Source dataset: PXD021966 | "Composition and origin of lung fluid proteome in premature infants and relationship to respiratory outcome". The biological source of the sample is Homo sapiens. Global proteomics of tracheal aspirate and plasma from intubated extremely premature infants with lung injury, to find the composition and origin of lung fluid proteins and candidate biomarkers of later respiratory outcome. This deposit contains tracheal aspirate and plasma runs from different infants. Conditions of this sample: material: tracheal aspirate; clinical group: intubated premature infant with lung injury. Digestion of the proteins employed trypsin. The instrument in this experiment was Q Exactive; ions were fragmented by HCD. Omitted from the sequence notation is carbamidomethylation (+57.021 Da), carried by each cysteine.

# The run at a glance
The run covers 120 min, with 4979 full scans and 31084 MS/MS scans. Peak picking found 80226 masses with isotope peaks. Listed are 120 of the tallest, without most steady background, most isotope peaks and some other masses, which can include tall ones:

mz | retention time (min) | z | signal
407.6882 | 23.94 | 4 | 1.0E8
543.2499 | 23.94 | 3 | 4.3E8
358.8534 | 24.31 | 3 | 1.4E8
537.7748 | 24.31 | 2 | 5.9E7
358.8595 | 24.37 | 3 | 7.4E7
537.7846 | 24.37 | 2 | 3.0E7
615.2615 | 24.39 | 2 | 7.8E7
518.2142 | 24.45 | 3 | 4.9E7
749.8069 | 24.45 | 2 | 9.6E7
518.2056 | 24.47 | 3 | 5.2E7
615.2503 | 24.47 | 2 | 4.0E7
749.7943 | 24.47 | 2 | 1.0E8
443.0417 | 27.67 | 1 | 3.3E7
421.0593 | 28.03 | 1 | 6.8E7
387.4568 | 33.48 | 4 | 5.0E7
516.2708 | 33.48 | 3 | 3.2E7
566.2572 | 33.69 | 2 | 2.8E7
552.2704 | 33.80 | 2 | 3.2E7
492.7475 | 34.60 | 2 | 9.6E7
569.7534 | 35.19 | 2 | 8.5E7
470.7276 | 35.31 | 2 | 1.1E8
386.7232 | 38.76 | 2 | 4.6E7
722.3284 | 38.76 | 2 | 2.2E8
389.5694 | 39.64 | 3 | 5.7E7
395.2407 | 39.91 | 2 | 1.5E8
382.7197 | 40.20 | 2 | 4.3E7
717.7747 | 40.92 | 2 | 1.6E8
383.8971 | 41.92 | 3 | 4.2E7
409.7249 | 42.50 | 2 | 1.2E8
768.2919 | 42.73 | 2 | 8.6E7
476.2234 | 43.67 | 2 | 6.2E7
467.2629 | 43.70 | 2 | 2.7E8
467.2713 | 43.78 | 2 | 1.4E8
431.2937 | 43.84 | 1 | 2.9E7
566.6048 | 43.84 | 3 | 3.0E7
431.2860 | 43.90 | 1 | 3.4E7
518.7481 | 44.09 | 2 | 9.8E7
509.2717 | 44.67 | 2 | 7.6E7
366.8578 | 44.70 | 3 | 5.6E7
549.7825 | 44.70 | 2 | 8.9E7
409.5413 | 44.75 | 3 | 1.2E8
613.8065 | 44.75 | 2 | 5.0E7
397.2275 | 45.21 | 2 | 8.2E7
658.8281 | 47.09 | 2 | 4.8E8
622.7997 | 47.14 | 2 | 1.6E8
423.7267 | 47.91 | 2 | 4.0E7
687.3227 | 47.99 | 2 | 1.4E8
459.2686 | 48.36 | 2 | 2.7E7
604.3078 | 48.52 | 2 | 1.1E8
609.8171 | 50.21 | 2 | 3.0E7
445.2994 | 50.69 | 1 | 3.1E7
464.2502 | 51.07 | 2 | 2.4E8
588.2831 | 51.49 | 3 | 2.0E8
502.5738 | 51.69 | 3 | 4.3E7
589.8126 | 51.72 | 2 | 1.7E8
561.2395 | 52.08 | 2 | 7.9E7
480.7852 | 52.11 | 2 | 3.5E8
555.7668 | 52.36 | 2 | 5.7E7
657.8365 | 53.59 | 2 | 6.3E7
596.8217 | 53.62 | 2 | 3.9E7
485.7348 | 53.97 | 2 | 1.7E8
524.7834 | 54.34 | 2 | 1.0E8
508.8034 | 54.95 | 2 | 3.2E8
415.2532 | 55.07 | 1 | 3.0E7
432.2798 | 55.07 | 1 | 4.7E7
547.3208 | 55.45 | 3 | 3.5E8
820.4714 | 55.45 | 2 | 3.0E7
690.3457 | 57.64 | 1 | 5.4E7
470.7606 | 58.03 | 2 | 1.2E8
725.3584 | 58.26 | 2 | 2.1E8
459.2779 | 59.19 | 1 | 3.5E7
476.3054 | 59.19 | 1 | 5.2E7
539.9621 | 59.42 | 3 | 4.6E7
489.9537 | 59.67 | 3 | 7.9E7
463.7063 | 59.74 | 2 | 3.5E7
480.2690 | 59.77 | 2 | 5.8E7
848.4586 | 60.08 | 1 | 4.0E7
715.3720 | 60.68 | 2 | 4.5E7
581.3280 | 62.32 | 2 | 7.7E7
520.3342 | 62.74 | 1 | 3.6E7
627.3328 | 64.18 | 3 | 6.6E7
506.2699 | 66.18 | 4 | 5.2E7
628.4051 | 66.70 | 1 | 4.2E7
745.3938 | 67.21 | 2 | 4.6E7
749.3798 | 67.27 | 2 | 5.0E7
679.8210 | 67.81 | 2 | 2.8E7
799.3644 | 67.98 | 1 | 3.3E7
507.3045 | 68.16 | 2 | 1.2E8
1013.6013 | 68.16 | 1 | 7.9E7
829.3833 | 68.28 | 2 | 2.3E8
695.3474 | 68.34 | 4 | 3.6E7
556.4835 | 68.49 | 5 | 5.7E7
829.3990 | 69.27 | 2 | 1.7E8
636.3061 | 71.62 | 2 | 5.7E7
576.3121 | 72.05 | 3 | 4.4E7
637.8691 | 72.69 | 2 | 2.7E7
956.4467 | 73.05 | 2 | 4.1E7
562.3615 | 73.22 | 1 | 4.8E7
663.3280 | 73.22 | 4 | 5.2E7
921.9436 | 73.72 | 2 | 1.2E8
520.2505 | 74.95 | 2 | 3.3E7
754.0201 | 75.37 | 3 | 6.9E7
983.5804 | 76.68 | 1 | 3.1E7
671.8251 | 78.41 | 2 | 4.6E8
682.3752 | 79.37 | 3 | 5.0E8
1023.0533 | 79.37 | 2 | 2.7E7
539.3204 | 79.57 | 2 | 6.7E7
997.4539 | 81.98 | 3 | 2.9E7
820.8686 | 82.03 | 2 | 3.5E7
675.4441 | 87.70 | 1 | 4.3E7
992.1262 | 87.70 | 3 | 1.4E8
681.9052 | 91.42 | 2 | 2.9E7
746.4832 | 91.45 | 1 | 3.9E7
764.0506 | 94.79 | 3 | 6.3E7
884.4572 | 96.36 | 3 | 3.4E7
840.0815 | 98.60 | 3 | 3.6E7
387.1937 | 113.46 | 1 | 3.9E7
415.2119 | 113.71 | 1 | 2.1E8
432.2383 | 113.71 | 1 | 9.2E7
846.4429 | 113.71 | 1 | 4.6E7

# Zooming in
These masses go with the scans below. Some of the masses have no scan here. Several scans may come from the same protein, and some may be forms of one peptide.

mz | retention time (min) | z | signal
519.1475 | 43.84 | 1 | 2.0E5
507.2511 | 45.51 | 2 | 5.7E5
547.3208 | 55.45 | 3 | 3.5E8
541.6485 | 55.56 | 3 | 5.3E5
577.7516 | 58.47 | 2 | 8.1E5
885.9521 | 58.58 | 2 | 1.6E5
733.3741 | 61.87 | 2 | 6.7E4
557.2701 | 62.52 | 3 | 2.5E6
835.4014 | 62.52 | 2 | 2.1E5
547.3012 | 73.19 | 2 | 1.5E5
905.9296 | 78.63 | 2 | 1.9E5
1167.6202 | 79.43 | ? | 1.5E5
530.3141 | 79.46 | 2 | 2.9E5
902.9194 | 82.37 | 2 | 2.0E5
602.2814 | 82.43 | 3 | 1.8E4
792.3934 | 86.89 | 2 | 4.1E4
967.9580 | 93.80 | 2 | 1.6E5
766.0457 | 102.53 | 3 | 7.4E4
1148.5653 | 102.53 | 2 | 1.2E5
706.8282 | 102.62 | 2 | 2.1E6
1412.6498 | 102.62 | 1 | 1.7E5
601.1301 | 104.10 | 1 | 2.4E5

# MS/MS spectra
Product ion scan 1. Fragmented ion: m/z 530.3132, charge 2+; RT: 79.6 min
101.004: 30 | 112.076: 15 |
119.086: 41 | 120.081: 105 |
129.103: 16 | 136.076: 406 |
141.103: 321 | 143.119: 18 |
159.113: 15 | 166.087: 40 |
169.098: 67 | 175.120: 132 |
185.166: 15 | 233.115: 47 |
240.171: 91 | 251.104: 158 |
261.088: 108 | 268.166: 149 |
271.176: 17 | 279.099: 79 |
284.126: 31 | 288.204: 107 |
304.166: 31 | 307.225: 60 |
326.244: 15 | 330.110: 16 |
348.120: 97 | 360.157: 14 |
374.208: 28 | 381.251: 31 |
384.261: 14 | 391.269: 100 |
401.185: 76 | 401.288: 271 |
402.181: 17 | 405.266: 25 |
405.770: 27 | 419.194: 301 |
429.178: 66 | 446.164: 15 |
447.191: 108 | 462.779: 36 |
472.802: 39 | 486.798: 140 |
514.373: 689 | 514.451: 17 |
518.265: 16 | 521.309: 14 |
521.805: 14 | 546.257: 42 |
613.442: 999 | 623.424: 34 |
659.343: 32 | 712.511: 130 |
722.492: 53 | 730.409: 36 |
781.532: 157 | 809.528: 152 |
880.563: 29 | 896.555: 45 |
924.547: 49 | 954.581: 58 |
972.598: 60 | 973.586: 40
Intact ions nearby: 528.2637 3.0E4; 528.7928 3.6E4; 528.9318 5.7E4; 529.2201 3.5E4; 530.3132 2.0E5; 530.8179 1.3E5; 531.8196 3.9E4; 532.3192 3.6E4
Best match: MEVSVILLR, probability 70%
Assigned peaks: 175.120 y1 +R; 288.204 y2 +L; 401.288 y3 +L; 514.373 y4 +I; 613.442 y5 +V; 307.225 y5(2+); 261.088 b2 +ME; 360.157 b3 +V; 447.191 b4 +S; 546.257 b5 +V; 659.343 b6 +I; 271.176 y2-17; 384.261 y3-17; 781.532 y7-18; 391.269 y7-18(2+); 429.178 b4-18; 419.194 a4; 518.265 a5; 521.309 precursor-18(2+); 521.805 precursor-17(2+); 326.244 internal VIL

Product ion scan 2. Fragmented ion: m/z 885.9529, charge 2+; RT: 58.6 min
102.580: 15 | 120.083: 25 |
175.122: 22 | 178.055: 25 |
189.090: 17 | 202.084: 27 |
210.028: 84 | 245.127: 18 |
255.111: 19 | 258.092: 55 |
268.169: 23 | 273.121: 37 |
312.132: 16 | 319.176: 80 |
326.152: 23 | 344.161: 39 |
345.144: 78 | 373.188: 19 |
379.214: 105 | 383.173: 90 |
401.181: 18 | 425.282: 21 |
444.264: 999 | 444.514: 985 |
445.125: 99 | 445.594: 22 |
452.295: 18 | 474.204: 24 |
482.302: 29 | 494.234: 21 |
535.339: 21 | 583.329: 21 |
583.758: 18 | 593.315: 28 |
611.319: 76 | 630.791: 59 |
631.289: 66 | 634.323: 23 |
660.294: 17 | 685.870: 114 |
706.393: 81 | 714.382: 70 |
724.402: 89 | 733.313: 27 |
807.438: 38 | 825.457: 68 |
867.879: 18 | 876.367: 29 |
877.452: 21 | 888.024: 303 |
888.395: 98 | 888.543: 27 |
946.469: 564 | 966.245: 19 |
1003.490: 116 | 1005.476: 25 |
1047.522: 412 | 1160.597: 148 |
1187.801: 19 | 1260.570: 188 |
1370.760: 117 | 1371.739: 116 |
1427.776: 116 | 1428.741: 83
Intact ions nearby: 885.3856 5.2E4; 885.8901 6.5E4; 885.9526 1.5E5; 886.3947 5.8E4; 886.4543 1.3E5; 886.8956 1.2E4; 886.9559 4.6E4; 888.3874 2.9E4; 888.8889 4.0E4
Best match: SGGAAGPLLTPSQSLDGSR, probability 99%
From: BTB/POZ domain-containing protein KCTD12 (KCTD12, Q96CX2)
Assigned peaks: 175.122 y1 +R; 319.176 y3 +GS; 634.323 y6 +SLD; 946.469 y9 +PSQ; 1047.522 y10 +T; 1160.597 y11 +L; 1370.760 y13 +PL; 685.870 y13(2+); 1427.776 y14 +G; 714.382 y14(2+); 202.084 b3 +SGG; 273.121 b4 +A; 344.161 b5 +A; 401.181 b6 +G; 611.319 b8 +PL; 724.402 b9 +L; 825.457 b10 +T; 245.127 y2-17; 255.111 b4-18; 326.152 b5-18; 383.173 b6-18; 593.315 b8-18; 706.393 b9-18; 807.438 b10-18; 373.188 a6; 583.329 a8; 877.452 precursor-17(2+); 268.169 internal GPL; 425.282 internal PLLT

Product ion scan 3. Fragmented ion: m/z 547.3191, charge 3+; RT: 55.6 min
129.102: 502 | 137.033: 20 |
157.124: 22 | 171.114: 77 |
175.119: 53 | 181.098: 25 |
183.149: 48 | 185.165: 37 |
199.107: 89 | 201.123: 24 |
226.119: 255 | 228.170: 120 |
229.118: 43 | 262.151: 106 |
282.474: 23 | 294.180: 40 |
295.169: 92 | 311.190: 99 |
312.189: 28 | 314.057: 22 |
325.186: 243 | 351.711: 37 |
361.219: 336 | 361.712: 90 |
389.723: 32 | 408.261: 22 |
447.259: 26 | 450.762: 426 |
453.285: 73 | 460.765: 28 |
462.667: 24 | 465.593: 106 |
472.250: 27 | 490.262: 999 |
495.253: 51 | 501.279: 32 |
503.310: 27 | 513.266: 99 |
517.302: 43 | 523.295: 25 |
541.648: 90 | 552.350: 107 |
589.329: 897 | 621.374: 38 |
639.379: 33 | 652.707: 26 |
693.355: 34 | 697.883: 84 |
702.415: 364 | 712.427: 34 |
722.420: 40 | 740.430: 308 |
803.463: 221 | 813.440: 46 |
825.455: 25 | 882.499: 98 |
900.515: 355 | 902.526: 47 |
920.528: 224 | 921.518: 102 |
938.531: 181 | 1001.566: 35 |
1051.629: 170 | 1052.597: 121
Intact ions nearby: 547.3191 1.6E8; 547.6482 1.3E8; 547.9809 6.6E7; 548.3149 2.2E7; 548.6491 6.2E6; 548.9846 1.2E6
Best match: KVPQVSTPTLVEVSR, probability 99%
From: Albumin (ALB, P02768)
Assigned peaks: 175.119 y1 +R; 262.151 y2 +S; 361.219 y3 +V; 490.262 y4 +E; 589.329 y5 +V; 295.169 y5(2+); 702.415 y6 +L; 351.711 y6(2+); 803.463 y7 +T; 900.515 y8 +P; 450.762 y8(2+); 1001.566 y9 +T; 228.170 b2 +KV; 453.285 b4 +PQ; 552.350 b5 +V; 639.379 b6 +S; 740.430 b7 +T; 938.531 b9 +PT; 472.250 y4-18; 882.499 y8-18; 697.883 y13-18(2+); 621.374 b6-18; 311.190 b6-18(2+); 722.420 b7-18; 361.712 b7-18(2+); 920.528 b9-18; 460.765 b9-18(2+); 517.302 b10-18(2+); 541.648 precursor-17(3+); 171.114 internal TP-28; 181.098 internal TP-18; 199.107 internal TP; 201.123 internal VE-28; 226.119 internal PQ; 229.118 internal VE; 294.180 internal PTL-18; 312.189 internal PTL; 325.186 internal VPQ; 513.266 internal PQVST

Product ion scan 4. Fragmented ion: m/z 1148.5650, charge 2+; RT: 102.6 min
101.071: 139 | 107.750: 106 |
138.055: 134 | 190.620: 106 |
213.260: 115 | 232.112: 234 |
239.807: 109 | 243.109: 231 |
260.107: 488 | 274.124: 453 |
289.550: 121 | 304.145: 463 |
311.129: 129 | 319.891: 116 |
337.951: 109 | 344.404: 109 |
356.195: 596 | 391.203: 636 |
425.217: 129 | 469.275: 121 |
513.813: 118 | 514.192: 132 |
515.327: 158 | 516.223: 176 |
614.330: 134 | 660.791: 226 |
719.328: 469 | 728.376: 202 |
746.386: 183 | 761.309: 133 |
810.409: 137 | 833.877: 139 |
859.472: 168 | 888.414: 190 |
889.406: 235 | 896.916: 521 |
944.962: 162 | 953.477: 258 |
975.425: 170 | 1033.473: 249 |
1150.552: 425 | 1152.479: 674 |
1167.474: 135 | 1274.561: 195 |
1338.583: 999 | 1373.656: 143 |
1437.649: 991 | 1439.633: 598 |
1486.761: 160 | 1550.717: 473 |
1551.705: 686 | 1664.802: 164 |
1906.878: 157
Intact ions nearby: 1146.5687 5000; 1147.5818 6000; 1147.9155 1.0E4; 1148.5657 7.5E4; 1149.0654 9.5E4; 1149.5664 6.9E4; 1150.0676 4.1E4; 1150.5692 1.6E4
Best match: RM[+15.9949]PCAEDYLSVVLNQLCVL, probability 98%
From: Albumin (ALB, P02768)
Assigned peaks: 391.203 y3 +CVL; 746.386 y6 +NQL; 859.472 y7 +L; 304.145 b2 +RM[+15.9949]; 761.309 b6; 1152.479 b9 +DYL; 1338.583 b11 +SV; 1437.649 b12 +V; 719.328 b12(2+); 1550.717 b13 +L; 1664.802 b14 +N; 896.916 b15(2+) +Q; 953.477 b16(2+) +L; 1033.473 b17(2+) +C; 660.791 b11-18(2+); 1373.656 b12-64; 888.414 b15-17(2+); 944.962 b16-17(2+); 232.112 internal CV-28; 243.109 internal NQ; 260.107 internal CV; 274.124 internal LC; 356.195 internal LNQ; 469.275 internal LNQL; 516.223 internal NQLC; 101.071 immonium Q

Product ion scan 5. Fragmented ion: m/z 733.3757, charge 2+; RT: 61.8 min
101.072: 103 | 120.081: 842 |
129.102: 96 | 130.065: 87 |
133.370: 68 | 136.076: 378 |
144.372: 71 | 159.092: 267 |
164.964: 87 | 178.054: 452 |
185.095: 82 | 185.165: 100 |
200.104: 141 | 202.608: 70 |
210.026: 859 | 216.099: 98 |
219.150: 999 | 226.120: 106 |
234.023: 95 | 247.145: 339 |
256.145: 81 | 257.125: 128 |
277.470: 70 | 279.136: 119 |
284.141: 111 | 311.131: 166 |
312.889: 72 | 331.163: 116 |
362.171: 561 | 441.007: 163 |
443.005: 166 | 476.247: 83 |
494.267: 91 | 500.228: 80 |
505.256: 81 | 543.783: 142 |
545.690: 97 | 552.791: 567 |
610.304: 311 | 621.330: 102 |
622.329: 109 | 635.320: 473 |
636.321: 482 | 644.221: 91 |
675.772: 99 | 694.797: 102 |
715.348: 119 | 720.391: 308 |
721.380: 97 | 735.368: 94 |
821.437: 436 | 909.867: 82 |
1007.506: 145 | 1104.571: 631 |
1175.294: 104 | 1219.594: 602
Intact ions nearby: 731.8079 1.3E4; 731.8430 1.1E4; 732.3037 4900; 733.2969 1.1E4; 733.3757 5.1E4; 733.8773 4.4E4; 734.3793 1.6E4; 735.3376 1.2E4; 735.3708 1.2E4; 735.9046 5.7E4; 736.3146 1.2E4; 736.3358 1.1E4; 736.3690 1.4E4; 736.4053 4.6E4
Best match: FVDPWTVQTSSAK, probability 99%
From: Tryptophan--tRNA ligase, cytoplasmic (WARS1, P23381)
Assigned peaks: 621.330 y6; 720.391 y7 +V; 821.437 y8 +T; 1007.506 y9 +W; 1104.571 y10 +P; 552.791 y10(2+); 1219.594 y11 +D; 610.304 y11(2+); 247.145 b2 +FV; 362.171 b3 +D; 129.102 y1-18; 543.783 y10-18(2+); 219.150 a2; 256.145 internal PW-28; 284.141 internal PW; 101.072 immonium Q; 120.081 immonium F; 159.092 immonium W

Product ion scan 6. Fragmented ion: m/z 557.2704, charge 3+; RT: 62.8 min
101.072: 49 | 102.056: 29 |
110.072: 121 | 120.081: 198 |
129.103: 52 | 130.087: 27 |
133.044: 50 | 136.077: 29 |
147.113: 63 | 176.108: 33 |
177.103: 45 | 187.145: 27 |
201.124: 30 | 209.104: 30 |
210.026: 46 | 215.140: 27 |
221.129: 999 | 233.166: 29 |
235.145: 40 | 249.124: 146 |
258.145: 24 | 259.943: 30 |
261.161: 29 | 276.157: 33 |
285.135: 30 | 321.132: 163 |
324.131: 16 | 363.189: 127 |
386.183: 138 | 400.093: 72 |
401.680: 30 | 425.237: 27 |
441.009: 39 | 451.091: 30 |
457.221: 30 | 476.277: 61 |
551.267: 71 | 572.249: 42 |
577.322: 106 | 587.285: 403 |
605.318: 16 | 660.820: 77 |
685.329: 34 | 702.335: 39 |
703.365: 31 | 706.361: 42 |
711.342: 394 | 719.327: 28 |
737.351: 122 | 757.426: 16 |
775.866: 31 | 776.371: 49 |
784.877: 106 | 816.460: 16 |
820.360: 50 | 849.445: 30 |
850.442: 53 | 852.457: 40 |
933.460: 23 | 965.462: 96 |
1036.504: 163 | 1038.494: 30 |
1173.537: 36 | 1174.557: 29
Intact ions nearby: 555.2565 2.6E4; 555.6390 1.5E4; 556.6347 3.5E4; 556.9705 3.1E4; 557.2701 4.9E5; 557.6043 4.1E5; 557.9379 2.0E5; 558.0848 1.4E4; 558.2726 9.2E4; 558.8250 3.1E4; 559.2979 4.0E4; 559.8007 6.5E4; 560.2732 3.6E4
Best match: TFTFHADICTLSEK, probability 99%
From: Albumin (ALB, P02768)
Assigned peaks: 147.113 y1 +K; 276.157 y2 +E; 363.189 y3 +S; 476.277 y4 +L; 577.322 y5 +T; 737.351 y6 +C; 850.442 y7 +I; 965.462 y8 +D; 1036.504 y9 +A; 587.285 y10(2+) +H; 660.820 y11(2+) +F; 711.342 y12(2+) +T; 784.877 y13(2+) +F; 249.124 b2 +TF; 820.360 b7; 933.460 b8 +I; 129.103 y1-18; 130.087 y1-17; 258.145 y2-18; 702.335 y12-18(2+); 775.866 y13-18(2+); 776.371 y13-17(2+); 401.680 b7-18(2+); 221.129 a2; 551.267 precursor-18(3+); 187.145 internal TL-28; 201.124 internal LS; 209.104 internal HA; 215.140 internal TL; 285.135 internal FH; 324.131 internal HAD; 386.183 internal TFH; 457.221 internal TFHA; 102.056 immonium E; 110.072 immonium H; 120.081 immonium F; 133.044 immonium C(cam)

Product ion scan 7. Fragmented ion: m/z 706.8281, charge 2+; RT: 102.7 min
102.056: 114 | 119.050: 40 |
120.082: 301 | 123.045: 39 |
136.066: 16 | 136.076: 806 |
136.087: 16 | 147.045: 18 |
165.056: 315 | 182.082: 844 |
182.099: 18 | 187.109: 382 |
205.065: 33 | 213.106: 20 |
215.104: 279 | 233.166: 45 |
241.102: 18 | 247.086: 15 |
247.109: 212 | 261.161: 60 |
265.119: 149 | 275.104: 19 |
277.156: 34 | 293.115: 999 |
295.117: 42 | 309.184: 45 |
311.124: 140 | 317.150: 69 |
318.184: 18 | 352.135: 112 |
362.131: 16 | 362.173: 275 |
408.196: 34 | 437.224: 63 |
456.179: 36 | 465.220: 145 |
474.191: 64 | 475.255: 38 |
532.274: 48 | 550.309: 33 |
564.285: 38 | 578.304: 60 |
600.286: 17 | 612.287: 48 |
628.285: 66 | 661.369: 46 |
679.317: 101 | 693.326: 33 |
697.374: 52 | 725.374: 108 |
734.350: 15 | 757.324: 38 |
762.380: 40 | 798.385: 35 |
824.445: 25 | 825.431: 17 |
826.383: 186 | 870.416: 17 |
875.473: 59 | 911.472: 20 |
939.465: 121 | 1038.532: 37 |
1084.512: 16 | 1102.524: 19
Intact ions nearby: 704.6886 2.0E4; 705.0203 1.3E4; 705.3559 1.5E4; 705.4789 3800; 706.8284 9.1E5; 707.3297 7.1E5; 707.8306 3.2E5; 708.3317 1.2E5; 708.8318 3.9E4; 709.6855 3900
Best match: DVFLGM[+15.9949]FLYEY, probability 99%
From: Albumin (ALB, P02768)
Assigned peaks: 182.082 y1 +Y; 311.124 y2 +E; 474.191 y3 +Y; 734.350 y5 +FL; 215.104 b2 +DV; 362.173 b3 +F; 475.255 b4 +L; 532.274 b5 +G; 679.317 b6 +M[+15.9949]; 826.383 b7 +F; 939.465 b8 +L; 1102.524 b9 +Y; 293.115 y2-18; 456.179 y3-18; 762.380 b7-64; 875.473 b8-64; 1038.532 b9-64; 1084.512 b9-18; 187.109 a2; 798.385 a7; 911.472 a8; 205.065 internal GM[+15.9949]; 233.166 internal FL-28; 261.161 internal FL; 277.156 internal LY; 318.184 internal FLG; 352.135 internal GM[+15.9949]F; 408.196 internal M[+15.9949]FL; 465.220 internal FLGM[+15.9949]; 102.056 immonium E; 120.082 immonium F; 136.076 immonium Y

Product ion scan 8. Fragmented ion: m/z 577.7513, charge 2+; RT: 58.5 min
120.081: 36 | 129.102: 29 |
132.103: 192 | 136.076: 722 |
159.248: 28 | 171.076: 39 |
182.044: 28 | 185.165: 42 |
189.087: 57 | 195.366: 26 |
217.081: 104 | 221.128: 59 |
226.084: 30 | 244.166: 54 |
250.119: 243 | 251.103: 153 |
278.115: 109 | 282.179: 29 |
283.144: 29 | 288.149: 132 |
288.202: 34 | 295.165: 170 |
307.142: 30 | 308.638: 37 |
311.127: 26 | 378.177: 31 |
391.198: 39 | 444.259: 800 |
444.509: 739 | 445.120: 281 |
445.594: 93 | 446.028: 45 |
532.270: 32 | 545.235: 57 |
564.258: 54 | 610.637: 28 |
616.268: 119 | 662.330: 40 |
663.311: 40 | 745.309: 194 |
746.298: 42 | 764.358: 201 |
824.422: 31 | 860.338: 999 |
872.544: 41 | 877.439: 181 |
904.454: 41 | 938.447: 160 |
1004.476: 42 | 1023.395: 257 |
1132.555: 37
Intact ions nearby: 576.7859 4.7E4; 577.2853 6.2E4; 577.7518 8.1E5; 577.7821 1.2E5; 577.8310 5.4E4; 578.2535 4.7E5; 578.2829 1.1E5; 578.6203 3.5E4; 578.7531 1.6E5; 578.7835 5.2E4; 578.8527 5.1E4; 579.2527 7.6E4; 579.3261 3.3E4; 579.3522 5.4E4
Best match: RMPCAEDYL, probability 99%
From: Albumin (ALB, P02768)
Assigned peaks: 132.103 y1 +L; 295.165 y2 +Y; 288.149 b2 +RM; 545.235 b4 +PC; 616.268 b5 +A; 308.638 b5(2+); 745.309 b6 +E; 860.338 b7 +D; 1023.395 b8 +Y; 136.076 immonium Y

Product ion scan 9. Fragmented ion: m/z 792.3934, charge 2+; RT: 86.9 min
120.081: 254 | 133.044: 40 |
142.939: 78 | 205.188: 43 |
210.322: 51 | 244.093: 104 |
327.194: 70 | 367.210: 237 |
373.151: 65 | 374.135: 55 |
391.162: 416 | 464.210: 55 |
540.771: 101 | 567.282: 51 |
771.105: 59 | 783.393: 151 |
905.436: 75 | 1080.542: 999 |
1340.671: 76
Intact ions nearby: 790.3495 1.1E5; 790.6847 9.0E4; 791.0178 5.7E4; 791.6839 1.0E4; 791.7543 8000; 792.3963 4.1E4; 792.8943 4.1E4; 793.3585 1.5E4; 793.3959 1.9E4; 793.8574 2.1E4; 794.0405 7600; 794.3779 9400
Best match: ENFLFLTPDCKSL, probability 70%
From: Kininogen-1 (KNG1, P01042), if the peptide is right
Assigned peaks: 1080.542 y9; 540.771 y9(2+); 244.093 b2 +EN; 391.162 b3 +F; 373.151 b3-18; 374.135 b3-17; 783.393 precursor-18(2+); 120.081 immonium F; 133.044 immonium C(cam)

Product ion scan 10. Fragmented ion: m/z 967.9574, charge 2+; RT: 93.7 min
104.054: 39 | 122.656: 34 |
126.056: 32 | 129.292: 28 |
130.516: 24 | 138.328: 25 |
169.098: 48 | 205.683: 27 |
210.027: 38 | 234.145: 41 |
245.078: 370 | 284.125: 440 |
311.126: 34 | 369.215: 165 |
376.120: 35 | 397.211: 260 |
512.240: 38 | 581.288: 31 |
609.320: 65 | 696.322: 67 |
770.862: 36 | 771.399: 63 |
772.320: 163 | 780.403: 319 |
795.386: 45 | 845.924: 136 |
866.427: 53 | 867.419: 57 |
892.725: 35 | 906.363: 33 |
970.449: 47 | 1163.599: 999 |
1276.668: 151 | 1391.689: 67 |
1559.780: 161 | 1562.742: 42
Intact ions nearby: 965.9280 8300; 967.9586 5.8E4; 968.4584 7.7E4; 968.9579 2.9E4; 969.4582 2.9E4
Best match: DEMPADLPSLAADFVESK, probability 99%
From: Albumin (ALB, P02768)
Assigned peaks: 234.145 y2 +SK; 609.320 y5 +FVE; 795.386 y7 +AD; 866.427 y8 +A; 1163.599 y11 +PSL; 1276.668 y12 +L; 1391.689 y13 +D; 1559.780 y15 +PA; 780.403 y15(2+); 845.924 y16(2+) +M; 245.078 b2 +DE; 376.120 b3 +M; 772.320 b7; 771.399 y15-18(2+); 169.098 internal PA; 284.125 internal PAD; 369.215 internal PSLA; 397.211 internal PADL; 104.054 immonium M

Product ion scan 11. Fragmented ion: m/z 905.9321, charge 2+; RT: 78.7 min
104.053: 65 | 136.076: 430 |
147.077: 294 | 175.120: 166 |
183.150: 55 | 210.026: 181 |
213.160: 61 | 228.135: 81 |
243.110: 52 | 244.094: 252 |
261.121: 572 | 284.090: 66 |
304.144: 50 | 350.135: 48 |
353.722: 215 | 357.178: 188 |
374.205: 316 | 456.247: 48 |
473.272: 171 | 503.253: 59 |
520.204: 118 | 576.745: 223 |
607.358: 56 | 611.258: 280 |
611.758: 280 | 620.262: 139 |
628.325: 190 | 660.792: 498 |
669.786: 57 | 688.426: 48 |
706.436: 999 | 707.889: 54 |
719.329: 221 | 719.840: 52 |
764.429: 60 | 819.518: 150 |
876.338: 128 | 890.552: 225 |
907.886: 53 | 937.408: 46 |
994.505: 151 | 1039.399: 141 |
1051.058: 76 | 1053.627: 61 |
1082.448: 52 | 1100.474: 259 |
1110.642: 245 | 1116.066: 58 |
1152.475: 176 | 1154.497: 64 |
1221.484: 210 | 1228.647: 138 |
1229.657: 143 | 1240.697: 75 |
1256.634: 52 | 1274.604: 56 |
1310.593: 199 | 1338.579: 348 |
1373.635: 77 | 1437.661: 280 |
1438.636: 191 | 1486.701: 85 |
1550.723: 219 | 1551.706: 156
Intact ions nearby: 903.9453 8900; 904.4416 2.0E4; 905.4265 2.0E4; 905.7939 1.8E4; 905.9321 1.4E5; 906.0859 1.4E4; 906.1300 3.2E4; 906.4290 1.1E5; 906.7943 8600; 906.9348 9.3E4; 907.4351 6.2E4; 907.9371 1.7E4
Against scan 4, this peptide measures about 485.27 Da lighter. Shared peaks include scan 4's b2, b9, b11, b12, b12(2+) and b13. Shifted by that mass: that scan's y6 to 261.121 (y2 here), y7 to 374.205 (y3 here).
Best match: RM[+15.9949]PCAEDYLSVVLNQ, probability 98%
From: Albumin (ALB, P02768)
Assigned peaks: 147.077 y1 +Q; 261.121 y2 +N; 374.205 y3 +L; 473.272 y4 +V; 304.144 b2 +RM[+15.9949]; 876.338 b7; 1039.399 b8 +Y; 520.204 b8(2+); 1152.475 b9 +L; 576.745 b9(2+); 620.262 b10(2+) +S; 1338.579 b11 +V; 669.786 b11(2+); 1437.661 b12 +V; 719.329 b12(2+); 1550.723 b13 +L; 243.110 y2-18; 244.094 y2-17; 357.178 y3-17; 456.247 y4-17; 611.258 b10-18(2+); 611.758 b10-17(2+); 660.792 b11-18(2+); 1310.593 a11; 213.160 internal VL; 228.135 internal LN; 104.053 immonium M; 136.076 immonium Y

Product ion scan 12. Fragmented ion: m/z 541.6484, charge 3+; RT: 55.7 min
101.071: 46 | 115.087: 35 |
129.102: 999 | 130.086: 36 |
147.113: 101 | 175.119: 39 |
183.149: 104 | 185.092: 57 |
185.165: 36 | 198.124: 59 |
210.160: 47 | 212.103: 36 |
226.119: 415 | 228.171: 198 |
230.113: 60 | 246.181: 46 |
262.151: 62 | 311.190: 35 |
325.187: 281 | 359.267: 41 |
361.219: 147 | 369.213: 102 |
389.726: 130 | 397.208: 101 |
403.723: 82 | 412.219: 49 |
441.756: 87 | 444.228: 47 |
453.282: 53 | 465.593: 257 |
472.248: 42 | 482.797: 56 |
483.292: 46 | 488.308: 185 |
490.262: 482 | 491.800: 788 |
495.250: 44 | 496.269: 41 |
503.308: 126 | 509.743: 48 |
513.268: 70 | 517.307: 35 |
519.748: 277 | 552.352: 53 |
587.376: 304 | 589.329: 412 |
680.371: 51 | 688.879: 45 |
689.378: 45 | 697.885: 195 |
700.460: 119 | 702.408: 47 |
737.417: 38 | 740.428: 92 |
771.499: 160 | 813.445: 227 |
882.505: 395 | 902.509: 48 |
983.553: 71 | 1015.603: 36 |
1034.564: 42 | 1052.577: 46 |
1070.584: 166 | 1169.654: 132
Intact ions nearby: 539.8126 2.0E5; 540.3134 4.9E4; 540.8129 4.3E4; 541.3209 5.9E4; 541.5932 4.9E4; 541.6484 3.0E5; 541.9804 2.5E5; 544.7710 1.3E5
Best match: unknown

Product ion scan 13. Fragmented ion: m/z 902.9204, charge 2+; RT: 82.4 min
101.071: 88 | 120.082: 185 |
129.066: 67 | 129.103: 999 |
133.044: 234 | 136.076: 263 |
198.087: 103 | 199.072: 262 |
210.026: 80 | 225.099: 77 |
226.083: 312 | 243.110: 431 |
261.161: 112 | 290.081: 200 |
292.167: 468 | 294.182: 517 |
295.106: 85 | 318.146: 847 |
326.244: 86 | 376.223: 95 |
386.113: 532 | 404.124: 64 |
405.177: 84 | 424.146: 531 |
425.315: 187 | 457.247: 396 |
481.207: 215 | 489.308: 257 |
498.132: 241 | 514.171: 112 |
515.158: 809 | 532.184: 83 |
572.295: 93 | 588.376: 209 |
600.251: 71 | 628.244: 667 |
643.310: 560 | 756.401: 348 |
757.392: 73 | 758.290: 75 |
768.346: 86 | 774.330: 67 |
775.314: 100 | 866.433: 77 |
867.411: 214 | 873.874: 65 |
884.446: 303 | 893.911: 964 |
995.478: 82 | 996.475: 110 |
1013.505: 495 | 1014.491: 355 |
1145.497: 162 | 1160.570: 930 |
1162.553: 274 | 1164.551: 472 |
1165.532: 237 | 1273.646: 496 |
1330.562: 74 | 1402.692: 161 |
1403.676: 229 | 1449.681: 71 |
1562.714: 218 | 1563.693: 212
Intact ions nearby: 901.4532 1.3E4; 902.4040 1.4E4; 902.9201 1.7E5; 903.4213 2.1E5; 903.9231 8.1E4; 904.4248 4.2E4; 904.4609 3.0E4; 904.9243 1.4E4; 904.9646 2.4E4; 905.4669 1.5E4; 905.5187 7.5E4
Best match: QNCELFEQLGEYKF, probability 99%
From: Albumin (ALB, P02768)
Assigned peaks: 294.182 y2 +KF; 457.247 y3 +Y; 643.310 y5 +GE; 756.401 y6 +L; 884.446 y7 +Q; 1013.505 y8 +E; 1160.570 y9 +F; 1273.646 y10 +L; 1402.692 y11 +E; 1562.714 y12 +C; 243.110 b2 +QN; 532.184 b4 +CE; 866.433 y7-18; 995.478 y8-18; 996.475 y8-17; 225.099 b2-18; 226.083 b2-17; 386.113 b3-17; 514.171 b4-18; 515.158 b4-17; 628.244 b5-17; 774.330 b6-18; 775.314 b6-17; 1145.497 b9-17; 1330.562 b11-18; 101.071 a1; 893.911 precursor-18(2+); 261.161 internal LF; 290.081 internal CE; 292.167 internal YK; 404.124 internal NCE; 405.177 internal FEQ; 120.082 immonium F; 133.044 immonium C(cam); 136.076 immonium Y

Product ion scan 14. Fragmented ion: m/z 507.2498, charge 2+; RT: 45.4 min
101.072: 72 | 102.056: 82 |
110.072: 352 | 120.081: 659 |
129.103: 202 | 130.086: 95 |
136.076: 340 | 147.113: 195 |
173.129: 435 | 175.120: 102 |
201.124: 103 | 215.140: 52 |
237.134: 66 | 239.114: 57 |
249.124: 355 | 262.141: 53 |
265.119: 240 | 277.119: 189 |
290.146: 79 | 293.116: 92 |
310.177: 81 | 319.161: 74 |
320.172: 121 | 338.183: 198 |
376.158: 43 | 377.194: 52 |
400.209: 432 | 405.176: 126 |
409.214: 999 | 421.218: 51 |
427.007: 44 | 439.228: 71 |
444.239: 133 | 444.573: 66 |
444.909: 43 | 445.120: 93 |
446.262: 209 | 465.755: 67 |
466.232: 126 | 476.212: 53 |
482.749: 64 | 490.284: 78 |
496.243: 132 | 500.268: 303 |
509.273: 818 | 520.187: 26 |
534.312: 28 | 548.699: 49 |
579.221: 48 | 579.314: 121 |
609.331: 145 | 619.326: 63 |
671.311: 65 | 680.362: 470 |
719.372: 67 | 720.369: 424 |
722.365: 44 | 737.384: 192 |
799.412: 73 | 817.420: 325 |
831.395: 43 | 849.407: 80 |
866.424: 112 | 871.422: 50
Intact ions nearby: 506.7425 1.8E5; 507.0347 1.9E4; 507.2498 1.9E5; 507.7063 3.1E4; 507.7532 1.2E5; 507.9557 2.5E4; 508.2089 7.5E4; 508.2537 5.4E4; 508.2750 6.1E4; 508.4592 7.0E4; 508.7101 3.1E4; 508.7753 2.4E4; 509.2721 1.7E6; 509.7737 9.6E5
Best match: FEQLGEYK, probability 99%
From: Albumin (ALB, P02768)
Assigned peaks: 147.113 y1 +K; 310.177 y2 +Y; 496.243 y4 +GE; 609.331 y5 +L; 737.384 y6 +Q; 866.424 y7 +E; 277.119 b2 +FE; 405.176 b3 +Q; 129.103 y1-18; 130.086 y1-17; 719.372 y6-18; 849.407 y7-17; 249.124 a2; 101.072 immonium Q; 102.056 immonium E; 120.081 immonium F; 136.076 immonium Y

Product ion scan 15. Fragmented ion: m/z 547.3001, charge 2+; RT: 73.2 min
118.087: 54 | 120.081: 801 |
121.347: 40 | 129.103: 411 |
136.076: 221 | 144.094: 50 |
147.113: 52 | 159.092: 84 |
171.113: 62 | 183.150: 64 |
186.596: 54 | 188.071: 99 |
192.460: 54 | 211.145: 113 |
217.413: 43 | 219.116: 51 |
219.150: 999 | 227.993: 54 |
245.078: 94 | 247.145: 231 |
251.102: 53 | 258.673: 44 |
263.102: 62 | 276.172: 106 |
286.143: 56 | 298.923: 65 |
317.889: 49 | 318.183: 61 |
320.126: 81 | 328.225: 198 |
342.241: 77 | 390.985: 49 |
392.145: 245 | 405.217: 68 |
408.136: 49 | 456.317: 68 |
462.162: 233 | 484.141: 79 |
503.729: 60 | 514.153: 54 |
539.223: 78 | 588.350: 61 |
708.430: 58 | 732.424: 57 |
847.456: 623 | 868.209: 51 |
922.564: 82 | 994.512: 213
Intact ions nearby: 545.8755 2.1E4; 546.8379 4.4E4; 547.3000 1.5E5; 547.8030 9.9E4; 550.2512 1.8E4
Best match: VFDEFKPLV, probability 99%
From: Albumin (ALB, P02768)
Assigned peaks: 118.087 y1 +V; 328.225 y3 +PL; 456.317 y4 +K; 732.424 y6 +EF; 847.456 y7 +D; 994.512 y8 +F; 247.145 b2 +VF; 219.150 a2; 183.150 internal PL-28; 211.145 internal PL; 245.078 internal DE; 263.102 internal FD; 276.172 internal FK; 392.145 internal FDE; 405.217 internal EFK; 120.081 immonium F

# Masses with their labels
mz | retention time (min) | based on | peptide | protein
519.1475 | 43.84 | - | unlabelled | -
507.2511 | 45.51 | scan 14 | FEQLGEYK | ALB
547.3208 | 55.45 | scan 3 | KVPQVSTPTLVEVSR | ALB
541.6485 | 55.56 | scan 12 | unlabelled | -
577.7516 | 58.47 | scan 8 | RMPCAEDYL | ALB
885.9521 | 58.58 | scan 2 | SGGAAGPLLTPSQSLDGSR | KCTD12
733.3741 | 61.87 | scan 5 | FVDPWTVQTSSAK | WARS1
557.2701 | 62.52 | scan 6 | TFTFHADICTLSEK | ALB
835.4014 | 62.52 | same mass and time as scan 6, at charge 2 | TFTFHADICTLSEK | ALB
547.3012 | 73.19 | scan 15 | VFDEFKPLV | ALB
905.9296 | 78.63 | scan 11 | RM[+15.9949]PCAEDYLSVVLNQ | ALB
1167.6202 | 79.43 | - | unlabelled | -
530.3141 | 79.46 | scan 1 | MEVSVILLR (uncertain) | -
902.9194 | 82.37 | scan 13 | QNCELFEQLGEYKF | ALB
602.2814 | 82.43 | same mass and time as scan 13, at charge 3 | QNCELFEQLGEYKF | ALB
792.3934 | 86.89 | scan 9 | ENFLFLTPDCKSL (uncertain) | KNG1, if the peptide is right
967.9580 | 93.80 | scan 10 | DEMPADLPSLAADFVESK | ALB
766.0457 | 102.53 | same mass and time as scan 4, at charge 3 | RM[+15.9949]PCAEDYLSVVLNQLCVL | ALB
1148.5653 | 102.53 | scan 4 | RM[+15.9949]PCAEDYLSVVLNQLCVL | ALB
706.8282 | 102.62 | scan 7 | DVFLGM[+15.9949]FLYEY | ALB
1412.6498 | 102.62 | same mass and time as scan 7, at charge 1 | DVFLGM[+15.9949]FLYEY | ALB
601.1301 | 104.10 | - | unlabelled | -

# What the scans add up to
- Scans 3, 4, 6, 7, 8, 10, 11, 13, 14 and 15: 10 peptides of Albumin (ALB, P02768). These scans cover residues 320-337, 348-358, 397-405, 414-427, 438-452, 469-487 and 530-543 of its 609 residues.